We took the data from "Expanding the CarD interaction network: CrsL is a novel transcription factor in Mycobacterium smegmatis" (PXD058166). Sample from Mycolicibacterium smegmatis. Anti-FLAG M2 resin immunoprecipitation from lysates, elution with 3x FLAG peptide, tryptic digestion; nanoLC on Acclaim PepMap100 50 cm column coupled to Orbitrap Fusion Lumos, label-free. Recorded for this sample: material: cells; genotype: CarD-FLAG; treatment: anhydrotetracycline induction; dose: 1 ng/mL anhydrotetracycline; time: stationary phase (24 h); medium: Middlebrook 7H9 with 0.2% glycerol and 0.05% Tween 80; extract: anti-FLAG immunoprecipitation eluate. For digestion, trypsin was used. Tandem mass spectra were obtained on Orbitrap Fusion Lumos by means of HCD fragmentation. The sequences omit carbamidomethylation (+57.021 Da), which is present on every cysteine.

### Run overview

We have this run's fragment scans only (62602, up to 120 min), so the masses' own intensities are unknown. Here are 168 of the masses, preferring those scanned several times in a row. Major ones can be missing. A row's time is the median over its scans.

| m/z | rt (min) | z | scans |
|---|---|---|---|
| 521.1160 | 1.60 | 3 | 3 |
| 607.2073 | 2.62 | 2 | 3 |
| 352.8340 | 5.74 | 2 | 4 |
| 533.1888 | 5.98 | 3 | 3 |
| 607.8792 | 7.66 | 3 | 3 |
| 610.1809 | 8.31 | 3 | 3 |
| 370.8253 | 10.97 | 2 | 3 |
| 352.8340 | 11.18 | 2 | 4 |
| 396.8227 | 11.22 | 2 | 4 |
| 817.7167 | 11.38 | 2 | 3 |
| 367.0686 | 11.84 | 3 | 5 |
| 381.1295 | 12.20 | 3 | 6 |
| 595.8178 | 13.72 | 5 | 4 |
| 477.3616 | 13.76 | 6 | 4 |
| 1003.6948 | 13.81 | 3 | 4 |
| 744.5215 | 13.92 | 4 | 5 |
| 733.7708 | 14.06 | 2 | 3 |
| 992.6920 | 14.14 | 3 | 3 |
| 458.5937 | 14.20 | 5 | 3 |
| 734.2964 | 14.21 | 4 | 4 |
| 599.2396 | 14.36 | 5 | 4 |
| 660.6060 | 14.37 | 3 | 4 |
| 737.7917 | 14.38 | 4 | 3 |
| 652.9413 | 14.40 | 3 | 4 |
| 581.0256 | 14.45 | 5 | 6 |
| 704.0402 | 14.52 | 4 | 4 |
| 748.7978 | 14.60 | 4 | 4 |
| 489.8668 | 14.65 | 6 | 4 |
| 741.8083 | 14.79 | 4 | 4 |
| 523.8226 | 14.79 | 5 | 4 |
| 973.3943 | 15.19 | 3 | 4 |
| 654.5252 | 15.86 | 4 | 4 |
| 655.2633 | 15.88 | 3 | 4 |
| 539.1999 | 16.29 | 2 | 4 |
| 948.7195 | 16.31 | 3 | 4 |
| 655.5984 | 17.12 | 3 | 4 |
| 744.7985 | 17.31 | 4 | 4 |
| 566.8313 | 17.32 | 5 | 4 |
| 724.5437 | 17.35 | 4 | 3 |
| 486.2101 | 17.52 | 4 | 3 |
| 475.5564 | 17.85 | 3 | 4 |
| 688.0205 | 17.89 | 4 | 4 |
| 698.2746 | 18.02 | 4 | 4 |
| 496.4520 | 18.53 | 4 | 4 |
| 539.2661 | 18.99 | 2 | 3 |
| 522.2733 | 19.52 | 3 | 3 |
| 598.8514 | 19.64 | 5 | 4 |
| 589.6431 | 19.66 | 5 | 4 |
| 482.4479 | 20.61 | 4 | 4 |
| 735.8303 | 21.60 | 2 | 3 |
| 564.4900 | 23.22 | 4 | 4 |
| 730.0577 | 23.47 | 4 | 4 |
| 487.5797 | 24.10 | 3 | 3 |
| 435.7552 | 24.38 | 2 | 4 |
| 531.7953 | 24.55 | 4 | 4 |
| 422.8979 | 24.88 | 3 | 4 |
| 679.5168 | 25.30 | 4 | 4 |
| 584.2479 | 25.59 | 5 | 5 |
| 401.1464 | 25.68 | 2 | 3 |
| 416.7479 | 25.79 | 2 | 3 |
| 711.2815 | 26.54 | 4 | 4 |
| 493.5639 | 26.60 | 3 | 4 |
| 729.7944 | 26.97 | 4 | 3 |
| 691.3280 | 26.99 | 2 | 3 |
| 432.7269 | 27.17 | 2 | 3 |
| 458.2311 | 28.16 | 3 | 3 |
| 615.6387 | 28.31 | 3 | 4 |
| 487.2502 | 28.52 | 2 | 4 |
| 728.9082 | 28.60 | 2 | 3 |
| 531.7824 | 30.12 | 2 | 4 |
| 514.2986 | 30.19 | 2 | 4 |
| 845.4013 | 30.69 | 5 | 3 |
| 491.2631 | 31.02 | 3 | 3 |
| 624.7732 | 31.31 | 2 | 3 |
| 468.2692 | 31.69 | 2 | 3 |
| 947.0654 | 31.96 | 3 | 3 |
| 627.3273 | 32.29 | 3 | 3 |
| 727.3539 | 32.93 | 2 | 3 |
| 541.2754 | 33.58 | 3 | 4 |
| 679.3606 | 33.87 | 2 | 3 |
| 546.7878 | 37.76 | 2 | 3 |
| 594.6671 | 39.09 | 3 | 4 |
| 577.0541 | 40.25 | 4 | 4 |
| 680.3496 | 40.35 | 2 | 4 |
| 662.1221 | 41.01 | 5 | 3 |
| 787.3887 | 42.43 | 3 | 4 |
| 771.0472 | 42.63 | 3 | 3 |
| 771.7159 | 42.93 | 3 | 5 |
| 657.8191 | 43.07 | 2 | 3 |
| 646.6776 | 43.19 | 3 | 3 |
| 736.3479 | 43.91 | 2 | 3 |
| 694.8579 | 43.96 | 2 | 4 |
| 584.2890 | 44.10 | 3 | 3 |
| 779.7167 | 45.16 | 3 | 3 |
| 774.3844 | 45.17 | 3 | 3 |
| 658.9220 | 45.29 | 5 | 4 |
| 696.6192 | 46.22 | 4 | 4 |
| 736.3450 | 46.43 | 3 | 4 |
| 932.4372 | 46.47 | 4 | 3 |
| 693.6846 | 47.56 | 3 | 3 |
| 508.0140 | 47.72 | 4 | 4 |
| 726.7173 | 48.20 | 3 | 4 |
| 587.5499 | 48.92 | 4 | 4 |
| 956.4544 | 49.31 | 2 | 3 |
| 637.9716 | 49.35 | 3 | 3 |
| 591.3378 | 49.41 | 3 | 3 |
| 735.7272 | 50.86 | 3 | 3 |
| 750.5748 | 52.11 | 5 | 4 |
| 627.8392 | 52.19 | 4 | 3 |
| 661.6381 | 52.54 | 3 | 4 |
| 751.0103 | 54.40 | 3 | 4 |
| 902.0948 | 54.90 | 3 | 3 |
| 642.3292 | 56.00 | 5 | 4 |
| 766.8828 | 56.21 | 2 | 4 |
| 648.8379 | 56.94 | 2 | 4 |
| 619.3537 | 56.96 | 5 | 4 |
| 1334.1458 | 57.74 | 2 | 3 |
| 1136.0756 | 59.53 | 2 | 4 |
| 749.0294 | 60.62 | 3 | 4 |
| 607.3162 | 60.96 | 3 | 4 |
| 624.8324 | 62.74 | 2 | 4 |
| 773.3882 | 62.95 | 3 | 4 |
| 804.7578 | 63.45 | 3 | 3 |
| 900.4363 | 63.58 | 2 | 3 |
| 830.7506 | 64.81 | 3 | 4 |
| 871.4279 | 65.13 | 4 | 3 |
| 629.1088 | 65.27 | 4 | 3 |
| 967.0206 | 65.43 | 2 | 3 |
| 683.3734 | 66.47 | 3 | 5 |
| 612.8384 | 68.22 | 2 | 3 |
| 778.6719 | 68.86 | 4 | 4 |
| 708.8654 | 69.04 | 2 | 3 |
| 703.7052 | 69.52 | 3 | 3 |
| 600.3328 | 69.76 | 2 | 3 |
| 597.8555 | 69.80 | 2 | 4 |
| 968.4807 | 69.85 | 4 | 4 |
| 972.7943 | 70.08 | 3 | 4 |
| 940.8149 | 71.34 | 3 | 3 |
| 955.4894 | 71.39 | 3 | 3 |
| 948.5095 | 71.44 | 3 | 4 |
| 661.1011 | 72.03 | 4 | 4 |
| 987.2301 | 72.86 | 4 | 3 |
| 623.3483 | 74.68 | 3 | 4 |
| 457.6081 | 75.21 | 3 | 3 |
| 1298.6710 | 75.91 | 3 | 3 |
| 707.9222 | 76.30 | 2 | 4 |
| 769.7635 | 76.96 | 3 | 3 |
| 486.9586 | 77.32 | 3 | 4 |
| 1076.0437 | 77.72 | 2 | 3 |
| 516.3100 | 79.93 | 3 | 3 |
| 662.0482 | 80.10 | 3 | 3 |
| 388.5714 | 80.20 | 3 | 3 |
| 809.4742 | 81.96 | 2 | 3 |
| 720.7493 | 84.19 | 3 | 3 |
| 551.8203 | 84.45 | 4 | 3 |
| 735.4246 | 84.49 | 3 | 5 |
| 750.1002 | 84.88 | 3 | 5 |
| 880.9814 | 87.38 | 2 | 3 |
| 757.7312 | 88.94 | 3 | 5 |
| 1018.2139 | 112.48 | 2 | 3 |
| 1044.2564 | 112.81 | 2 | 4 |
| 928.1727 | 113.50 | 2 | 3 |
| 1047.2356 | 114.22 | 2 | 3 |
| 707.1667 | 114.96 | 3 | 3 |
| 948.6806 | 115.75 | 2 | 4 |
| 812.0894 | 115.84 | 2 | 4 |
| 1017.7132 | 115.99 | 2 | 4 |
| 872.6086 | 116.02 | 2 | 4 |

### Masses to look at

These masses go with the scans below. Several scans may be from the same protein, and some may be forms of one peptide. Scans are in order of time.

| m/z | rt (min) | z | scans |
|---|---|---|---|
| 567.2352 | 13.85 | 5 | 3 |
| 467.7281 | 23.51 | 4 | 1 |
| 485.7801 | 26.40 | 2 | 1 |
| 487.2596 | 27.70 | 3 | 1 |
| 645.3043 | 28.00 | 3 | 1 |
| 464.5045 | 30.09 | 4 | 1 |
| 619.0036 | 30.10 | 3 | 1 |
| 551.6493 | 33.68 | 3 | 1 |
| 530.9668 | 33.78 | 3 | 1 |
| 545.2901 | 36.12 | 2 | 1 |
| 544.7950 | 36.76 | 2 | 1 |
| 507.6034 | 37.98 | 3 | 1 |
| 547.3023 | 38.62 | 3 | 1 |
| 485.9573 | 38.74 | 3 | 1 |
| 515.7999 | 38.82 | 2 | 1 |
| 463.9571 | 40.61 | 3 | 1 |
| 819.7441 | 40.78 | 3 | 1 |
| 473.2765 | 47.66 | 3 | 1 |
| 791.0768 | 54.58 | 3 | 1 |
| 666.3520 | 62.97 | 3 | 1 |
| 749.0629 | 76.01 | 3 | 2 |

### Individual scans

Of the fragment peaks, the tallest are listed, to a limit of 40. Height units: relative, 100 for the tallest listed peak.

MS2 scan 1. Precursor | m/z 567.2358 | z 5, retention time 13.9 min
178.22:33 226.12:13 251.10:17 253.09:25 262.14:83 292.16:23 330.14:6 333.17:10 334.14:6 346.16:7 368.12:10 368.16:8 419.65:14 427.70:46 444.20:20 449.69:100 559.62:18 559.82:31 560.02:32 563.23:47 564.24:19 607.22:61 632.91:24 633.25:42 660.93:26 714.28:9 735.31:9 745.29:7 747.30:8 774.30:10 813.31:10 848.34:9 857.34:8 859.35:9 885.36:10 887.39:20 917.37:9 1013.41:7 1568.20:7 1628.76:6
First choice: unknown

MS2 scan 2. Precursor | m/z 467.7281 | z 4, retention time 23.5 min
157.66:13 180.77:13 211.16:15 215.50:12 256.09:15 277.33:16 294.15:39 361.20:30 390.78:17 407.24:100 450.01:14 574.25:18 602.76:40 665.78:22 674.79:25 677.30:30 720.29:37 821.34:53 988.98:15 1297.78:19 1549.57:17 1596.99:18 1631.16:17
First choice: HGVILGSGGFEHNEQMR
Posterior probability: 90%
Alternative assignments: -
Explained peaks:
b4 407.24
y10++ 602.76
b3 294.15
y5 677.30
b8++ 361.20
y12++ 674.79
y12-H2O++ 665.78
y9++ 574.25

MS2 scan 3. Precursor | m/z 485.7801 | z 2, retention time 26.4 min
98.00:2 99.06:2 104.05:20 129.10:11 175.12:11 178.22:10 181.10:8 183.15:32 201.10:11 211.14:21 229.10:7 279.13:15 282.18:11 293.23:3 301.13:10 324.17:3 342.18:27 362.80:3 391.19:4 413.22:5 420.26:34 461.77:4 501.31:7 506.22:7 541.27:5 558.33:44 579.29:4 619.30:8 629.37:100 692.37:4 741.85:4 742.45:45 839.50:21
First choice: MPIAGGAVVR
Posterior probability: 99%
Alternative assignments: -
Explained peaks:
y7 629.37
y8 742.45
y6 558.33
y9++ 420.26
PI-CO internal 183.15
b3 342.18
PI internal 211.14
y9 839.50
Imm-M 104.05
a2 201.10
PIA internal 282.18
y1 175.12
b2 229.10
y5 501.31
b4 413.22
b3-H2O 324.17

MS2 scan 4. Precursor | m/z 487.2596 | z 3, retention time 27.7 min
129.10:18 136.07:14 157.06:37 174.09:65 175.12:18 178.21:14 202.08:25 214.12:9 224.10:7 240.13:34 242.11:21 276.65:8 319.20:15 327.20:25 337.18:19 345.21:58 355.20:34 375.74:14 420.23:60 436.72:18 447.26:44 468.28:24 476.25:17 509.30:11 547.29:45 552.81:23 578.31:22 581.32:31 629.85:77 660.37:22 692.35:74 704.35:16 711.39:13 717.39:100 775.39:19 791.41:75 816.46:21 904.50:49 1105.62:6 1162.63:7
First choice: NSPGSIIVNMSGKR
Posterior probability: 99%
Alternative assignments: -
Explained peaks:
y12++ 629.85
y7 791.41
y6 692.35
a2 174.09
y12+++ 420.23
y8 904.50
y4 447.26
PGSI internal 355.20
y11++ 581.32
b2 202.08
IVN internal 327.20
PGSII internal 468.28
y10++ 552.81
y5 578.31
SPG internal 242.11
y1 175.12
y9++ 509.30
VN internal 214.12
SPG-H2O internal 224.10
Probably mixed in: GTVGIAMPTK (2+, m/z 487.77): y3 345.21, y4 476.25, y5 547.29, y6 660.37, y7 717.39, y8 816.46

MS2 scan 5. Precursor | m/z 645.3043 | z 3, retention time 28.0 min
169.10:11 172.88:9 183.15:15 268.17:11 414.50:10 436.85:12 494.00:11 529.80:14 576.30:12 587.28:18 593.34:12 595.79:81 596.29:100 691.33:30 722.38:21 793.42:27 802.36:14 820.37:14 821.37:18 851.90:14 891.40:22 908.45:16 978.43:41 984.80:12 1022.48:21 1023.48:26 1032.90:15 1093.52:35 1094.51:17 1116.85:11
First choice: GSSPIEGTQVSAEDSAVDGK
Posterior probability: 90%
Alternative assignments: -
Explained peaks:
y10 978.43
y7 691.33
y9 891.40
y17++ 851.90
y8 820.37
y8-H2O 802.36
y6 576.30

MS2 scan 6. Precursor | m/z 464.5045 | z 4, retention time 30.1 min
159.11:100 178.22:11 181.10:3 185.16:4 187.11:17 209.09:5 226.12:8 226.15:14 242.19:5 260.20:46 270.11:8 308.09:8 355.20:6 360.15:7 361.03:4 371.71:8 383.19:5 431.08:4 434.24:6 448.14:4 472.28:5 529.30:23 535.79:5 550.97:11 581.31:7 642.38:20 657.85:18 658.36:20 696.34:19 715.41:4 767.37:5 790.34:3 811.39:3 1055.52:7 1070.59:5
First choice: SVEPKPFDANKLGPDLK
Posterior probability: 90%
Alternative assignments: -
Explained peaks:
a2 159.11
y2 260.20
y5 529.30
y6 642.38
y12++ isotope 658.36
y12++ 657.85
b2 187.11
PK internal 226.15
GPD internal 270.11
PFD internal 360.15
EPK internal 355.20
y4 472.28
y10 1070.59
y2-H2O 242.19
y10++ 535.79
LGPD internal 383.19

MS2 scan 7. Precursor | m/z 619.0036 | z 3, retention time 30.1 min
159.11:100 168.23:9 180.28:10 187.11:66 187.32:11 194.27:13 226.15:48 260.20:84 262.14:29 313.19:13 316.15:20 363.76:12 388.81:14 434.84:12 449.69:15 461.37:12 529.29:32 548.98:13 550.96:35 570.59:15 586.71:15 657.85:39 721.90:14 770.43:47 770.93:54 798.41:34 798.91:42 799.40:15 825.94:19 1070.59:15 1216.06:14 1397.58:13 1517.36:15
Same neutral mass as scan 6, in a different charge state and at about the same time. Recurring here: that scan's b2, y2, y5, y10 and y12++.
First choice: SVEPKPFDANKLGPDLK
Posterior probability: 90%
Alternative assignments: -
Explained peaks:
a2 159.11
y2 260.20
b2 187.11
y14++ isotope 770.93
PK internal 226.15
y14++ 770.43
b15++ isotope 798.91
y12++ 657.85
b15++ 798.41
y5 529.29
b3 316.15
y15-H2O++ 825.94
y10 1070.59
y13++ 721.90

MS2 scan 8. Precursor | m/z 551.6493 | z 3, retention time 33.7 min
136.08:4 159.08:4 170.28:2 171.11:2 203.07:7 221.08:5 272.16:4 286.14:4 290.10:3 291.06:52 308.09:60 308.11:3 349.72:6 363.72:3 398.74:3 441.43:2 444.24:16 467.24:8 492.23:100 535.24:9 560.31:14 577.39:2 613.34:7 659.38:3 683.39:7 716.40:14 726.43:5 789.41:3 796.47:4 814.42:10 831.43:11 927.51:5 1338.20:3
First choice: KYLHAIIGDVVPAEK
Posterior probability: 90%
Alternative assignments: -
Explained peaks:
y4 444.24
y8 814.42
b5 613.34
b6 726.43
y9 927.51
y5++ 272.16
Imm-Y 136.08
b6++ 363.72
Probably mixed in: SALDGVANLSR (2+, m/z 551.80): b2 159.08, y5 560.31, y6 659.38, y7 716.40, y8 831.43

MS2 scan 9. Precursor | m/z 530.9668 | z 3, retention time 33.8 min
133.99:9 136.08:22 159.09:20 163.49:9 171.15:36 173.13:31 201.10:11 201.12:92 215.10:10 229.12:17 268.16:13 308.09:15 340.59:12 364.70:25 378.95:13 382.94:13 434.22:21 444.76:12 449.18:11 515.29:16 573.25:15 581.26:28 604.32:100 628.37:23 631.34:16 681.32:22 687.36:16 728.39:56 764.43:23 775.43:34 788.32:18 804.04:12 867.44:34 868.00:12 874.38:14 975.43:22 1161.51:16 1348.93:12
First choice: VVGKPPADVPDDLIR
Posterior probability: 90%
Alternative assignments: -
Explained peaks:
y11++ 604.32
y6 728.39
a2 171.15
y6++ 364.70
b8 764.43
y5 631.34

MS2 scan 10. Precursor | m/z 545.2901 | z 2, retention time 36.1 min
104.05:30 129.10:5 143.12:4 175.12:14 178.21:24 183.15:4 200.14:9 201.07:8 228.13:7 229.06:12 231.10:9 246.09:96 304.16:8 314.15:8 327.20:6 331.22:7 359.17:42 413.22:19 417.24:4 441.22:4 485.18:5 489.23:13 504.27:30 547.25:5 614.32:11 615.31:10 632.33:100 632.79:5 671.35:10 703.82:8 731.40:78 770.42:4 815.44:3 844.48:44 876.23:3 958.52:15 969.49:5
First choice: MNLVQSIER
Posterior probability: 99%
Alternative assignments: -
Explained peaks:
y5 632.33
b2 246.09
y6 731.40
y7 844.48
b3 359.17
y4 504.27
Imm-M 104.05
y8 958.52
y1 175.12
b2-NH3 229.06
y5-H2O 614.32
y5-NH3 615.31
NL-CO internal 200.14
y2 304.16
NL internal 228.13
NLV internal 327.20
b4-NH3 441.22
y3 417.24

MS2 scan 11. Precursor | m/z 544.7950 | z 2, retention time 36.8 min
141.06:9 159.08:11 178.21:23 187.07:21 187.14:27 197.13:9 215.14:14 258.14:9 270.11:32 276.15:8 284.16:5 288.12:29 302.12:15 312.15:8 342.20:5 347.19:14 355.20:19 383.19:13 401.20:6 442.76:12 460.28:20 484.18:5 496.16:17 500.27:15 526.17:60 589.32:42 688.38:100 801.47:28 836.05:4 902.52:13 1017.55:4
First choice: ADTLVELAEK
Posterior probability: 99%
Alternative assignments: -
Explained peaks:
y6 688.38
y5 589.32
b3-H2O 270.11
b3 288.12
y7 801.47
TL-CO internal 187.14
b2 187.07
y4 460.28
b5 500.27
TL internal 215.14
y3 347.19
b4-H2O 383.19
y8 902.52
y8-H2O++ 442.76
a2 159.08
TL-H2O internal 197.13
y2-H2O 258.14
y2 276.15
b4 401.20
LVE internal 342.20

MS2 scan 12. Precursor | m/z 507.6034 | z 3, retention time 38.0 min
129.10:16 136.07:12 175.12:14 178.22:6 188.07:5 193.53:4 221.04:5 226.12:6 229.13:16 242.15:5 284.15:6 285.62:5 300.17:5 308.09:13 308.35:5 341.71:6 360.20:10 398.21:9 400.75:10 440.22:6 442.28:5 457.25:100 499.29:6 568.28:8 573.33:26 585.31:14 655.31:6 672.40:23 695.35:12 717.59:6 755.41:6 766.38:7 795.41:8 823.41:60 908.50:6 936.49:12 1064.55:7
First choice: DRYIFAGLQPGQR
Posterior probability: 99%
Alternative assignments: -
Explained peaks:
y4 457.25
b7 823.41
y4++ 229.13
y1 175.12
y5 585.31
Imm-Y 136.07
b8 936.49
b5 695.35
y3 360.20
y5-NH3 568.28
a7 795.41
b6 766.38
b9 1064.55
y7 755.41
a8 908.50
y4-NH3 440.22
QP internal 226.12
LQ internal 242.15

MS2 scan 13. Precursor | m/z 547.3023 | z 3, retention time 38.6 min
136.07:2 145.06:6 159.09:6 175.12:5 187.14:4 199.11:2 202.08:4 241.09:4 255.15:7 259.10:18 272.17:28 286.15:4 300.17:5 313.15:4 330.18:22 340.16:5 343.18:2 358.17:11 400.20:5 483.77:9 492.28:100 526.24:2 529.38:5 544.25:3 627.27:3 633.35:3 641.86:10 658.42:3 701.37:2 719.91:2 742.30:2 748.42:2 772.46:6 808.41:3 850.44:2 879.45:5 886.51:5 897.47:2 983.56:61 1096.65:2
First choice: SGGGVWIPNNEILKR
Posterior probability: 99%
Alternative assignments: -
Explained peaks:
y8++ 492.28
y8 983.56
WI-CO internal 272.17
a5 330.18
b4 259.10
b5 358.17
y10++ 641.86
y8-NH3++ 483.77
Imm-W 159.09
b2 145.06
y6 772.46
WI internal 300.17
y1 175.12
y4 529.38
b5-H2O 340.16
GGVW internal 400.20
y7 886.51
b4-H2O 241.09
VW internal 286.15
b3 202.08
y5 658.42
y10-NH3++ 633.35
b6 544.25
GVW internal 343.18
y13++ 748.42
b6-H2O 526.24
y9 1096.65
y12++ 719.91

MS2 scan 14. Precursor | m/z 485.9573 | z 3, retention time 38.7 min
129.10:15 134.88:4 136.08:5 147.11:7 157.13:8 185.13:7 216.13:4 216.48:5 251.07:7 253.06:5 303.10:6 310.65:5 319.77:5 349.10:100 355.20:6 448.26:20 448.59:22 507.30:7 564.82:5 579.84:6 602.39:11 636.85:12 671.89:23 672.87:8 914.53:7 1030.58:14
First choice: IPSKWLESGVIVK
Posterior probability: 90%
Alternative assignments: -
Explained peaks:
y12++ 671.89
y12+++ isotope 448.59
y12+++ 448.26
y1-H2O 129.10
y9 1030.58
y6 602.39
y1 147.11
y10++ 579.84

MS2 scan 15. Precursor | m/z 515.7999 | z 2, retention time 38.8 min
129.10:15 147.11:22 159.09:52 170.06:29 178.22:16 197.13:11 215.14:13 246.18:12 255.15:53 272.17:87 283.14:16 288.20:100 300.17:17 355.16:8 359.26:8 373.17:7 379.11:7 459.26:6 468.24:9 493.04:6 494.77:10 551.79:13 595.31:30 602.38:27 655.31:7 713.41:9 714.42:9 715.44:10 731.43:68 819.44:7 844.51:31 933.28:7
First choice: WLESGVIVK
Posterior probability: 99%
Alternative assignments: -
Explained peaks:
a2 272.17
y7 731.43
Imm-W 159.09
y8 844.51
y6 602.38
y1 147.11
b2 300.17
y1-H2O 129.10
y2 246.18
y7-H2O 713.41
y3 359.26
ESGV internal 373.17

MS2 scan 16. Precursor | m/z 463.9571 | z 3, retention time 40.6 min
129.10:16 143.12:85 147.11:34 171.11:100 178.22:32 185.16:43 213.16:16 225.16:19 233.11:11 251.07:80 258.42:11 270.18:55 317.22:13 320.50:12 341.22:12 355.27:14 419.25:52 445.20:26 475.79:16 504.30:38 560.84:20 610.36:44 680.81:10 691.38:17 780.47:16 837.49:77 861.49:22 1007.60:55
First choice: VAVIGLGGLGHVAVK
Posterior probability: 99%
Alternative assignments: -
Explained peaks:
b2 171.11
a2 143.12
y9 837.49
y11 1007.60
b3 270.18
y9++ 419.25
y6 610.36
VI-CO internal 185.16
y11++ 504.30
y1 147.11
y12++ 560.84
y10++ 475.79
y8 780.47
y1-H2O 129.10
VI internal 213.16
y3 317.22
AVIG internal 341.22

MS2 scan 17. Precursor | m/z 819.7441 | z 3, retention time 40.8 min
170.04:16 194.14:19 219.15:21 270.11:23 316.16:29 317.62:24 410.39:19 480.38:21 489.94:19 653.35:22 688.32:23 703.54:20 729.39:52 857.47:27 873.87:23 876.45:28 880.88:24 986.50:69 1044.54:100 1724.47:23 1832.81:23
First choice: FVDATRAPGAPGDSAPAFPGELGTR
Posterior probability: 60%
Alternative assignments: -
Explained peaks:
y10 1044.54
b10 986.50
y7 729.39
y3-NH3 316.16
y8 876.45
PGD internal 270.11
a2 219.15

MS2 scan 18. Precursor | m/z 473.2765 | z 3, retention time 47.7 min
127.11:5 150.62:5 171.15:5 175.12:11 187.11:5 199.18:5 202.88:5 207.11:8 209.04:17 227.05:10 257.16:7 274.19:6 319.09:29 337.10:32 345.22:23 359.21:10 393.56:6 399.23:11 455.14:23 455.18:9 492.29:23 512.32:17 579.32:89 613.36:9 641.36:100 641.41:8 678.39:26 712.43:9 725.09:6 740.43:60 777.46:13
First choice: RLELEVVSFAVR
Posterior probability: 99%
Alternative assignments: -
Explained peaks:
b5 641.36
y5 579.32
b6 740.43
y6 678.39
y3 345.22
y4 492.29
b4 512.32
y7 777.46
y1 175.12
b3 399.23
a6 712.43
a5 613.36
y2-NH3 257.16
y2 274.19
VS internal 187.11

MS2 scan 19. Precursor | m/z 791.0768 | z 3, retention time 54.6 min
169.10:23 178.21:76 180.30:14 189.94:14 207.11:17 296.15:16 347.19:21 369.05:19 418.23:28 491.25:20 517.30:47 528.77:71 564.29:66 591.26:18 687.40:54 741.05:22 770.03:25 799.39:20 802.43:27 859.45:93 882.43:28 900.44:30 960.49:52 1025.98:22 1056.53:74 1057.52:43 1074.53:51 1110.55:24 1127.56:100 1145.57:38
First choice: APITTEWTVGAVANTGDGIVAAEK
Posterior probability: 98%
Alternative assignments: -
Explained peaks:
b11 1127.56
y9 859.45
b10 1056.53
y11-H2O++ 528.77
y12-H2O++ 564.29
y7 687.40
y10 960.49
y11 1074.53
y5 517.30
y11-NH3 1057.52
y12 1145.57
b8 900.44
b8-H2O 882.43
y4 418.23
y8 802.43
b2 169.10
y3 347.19
b7 799.39

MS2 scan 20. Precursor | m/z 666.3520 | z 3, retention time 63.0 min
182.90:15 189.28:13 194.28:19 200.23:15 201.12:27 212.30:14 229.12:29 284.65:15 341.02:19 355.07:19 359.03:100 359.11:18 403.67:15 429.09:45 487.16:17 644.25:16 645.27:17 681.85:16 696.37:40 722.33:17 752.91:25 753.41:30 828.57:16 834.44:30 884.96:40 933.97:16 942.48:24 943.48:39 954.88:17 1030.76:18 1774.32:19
First choice: IDTYLDRGPEMLSFVLK
Posterior probability: 90%
Alternative assignments: -
Explained peaks:
y15++ 884.96
y12++ 696.37
y14++ 834.44
y13++ isotope 753.41
b2 229.12
a2 201.12
y13++ 752.91
y16++ 942.48

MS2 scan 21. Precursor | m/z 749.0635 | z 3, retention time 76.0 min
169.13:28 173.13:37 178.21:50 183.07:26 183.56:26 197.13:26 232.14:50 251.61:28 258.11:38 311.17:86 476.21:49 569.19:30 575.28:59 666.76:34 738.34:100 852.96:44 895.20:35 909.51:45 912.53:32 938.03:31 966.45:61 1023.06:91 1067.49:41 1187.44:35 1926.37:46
First choice: EAGVPVLLNTALTDLYVEDGR
Posterior probability: 90%
Alternative assignments: -
Explained peaks:
y6 738.34
y8 966.45
y5 575.28
y2 232.14
y4 476.21
y9 1067.49
b3 258.11
VP-CO internal 169.13
VP internal 197.13
b2-H2O 183.07

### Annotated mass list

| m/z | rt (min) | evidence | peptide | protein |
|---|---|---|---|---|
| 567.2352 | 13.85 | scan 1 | no label | - |
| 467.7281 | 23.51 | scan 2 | HGVILGSGGFEHNEQMR | ksdD |
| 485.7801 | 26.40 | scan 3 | MPIAGGAVVR | Uncharacterized protein (I7FD99) |
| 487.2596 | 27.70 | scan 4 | NSPGSIIVNMSGKR | ksdD |
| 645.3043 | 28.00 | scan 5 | GSSPIEGTQVSAEDSAVDGK | Uncharacterized protein (I7FD99) |
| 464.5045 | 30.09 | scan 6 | SVEPKPFDANKLGPDLK | ksdD |
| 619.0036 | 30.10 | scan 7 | SVEPKPFDANKLGPDLK | ksdD |
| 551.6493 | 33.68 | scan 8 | KYLHAIIGDVVPAEK | ksdD |
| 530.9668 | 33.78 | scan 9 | VVGKPPADVPDDLIR | patA |
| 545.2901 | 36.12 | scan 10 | MNLVQSIER | Uncharacterized protein (I7FD99) |
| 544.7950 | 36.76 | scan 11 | ADTLVELAEK | ksdD |
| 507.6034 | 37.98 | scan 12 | DRYIFAGLQPGQR | ksdD |
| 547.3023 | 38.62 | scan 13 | SGGGVWIPNNEILKR | ksdD |
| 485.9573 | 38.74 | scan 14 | IPSKWLESGVIVK | ksdD |
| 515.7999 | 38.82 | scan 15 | WLESGVIVK | ksdD |
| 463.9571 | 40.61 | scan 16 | VAVIGLGGLGHVAVK | adhc1 |
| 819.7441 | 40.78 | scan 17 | FVDATRAPGAPGDSAPAFPGELGTR (uncertain) | Pyrrolo-quinoline quinone repeat domain-containing protein (I7FYI9), if the peptide is right |
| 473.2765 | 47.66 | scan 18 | RLELEVVSFAVR | Uncharacterized protein (I7FD99) |
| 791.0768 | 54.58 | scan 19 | APITTEWTVGAVANTGDGIVAAEK | ksdD |
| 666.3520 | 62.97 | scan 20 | IDTYLDRGPEMLSFVLK | ksdD |
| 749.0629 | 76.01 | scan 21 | EAGVPVLLNTALTDLYVEDGR | ksdD |

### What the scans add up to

- Scans 2, 4, 6, 7, 8, 11, 12, 13, 14, 15, 19, 20 and 21: 12 peptides of 3-oxosteroid 1-dehydrogenase (ksdD, A0R4S9). These scans cover residues 50-64, 76-107, 135-151, 221-241, 265-281, 287-310, 341-354 and 396-431 of its 569 residues.
- Scans 3, 5, 10 and 18: 4 peptides of Uncharacterized protein (MSMEI_0387, I7FD99). These scans cover residues 1-9, 33-54 and 65-84 of its 84 residues.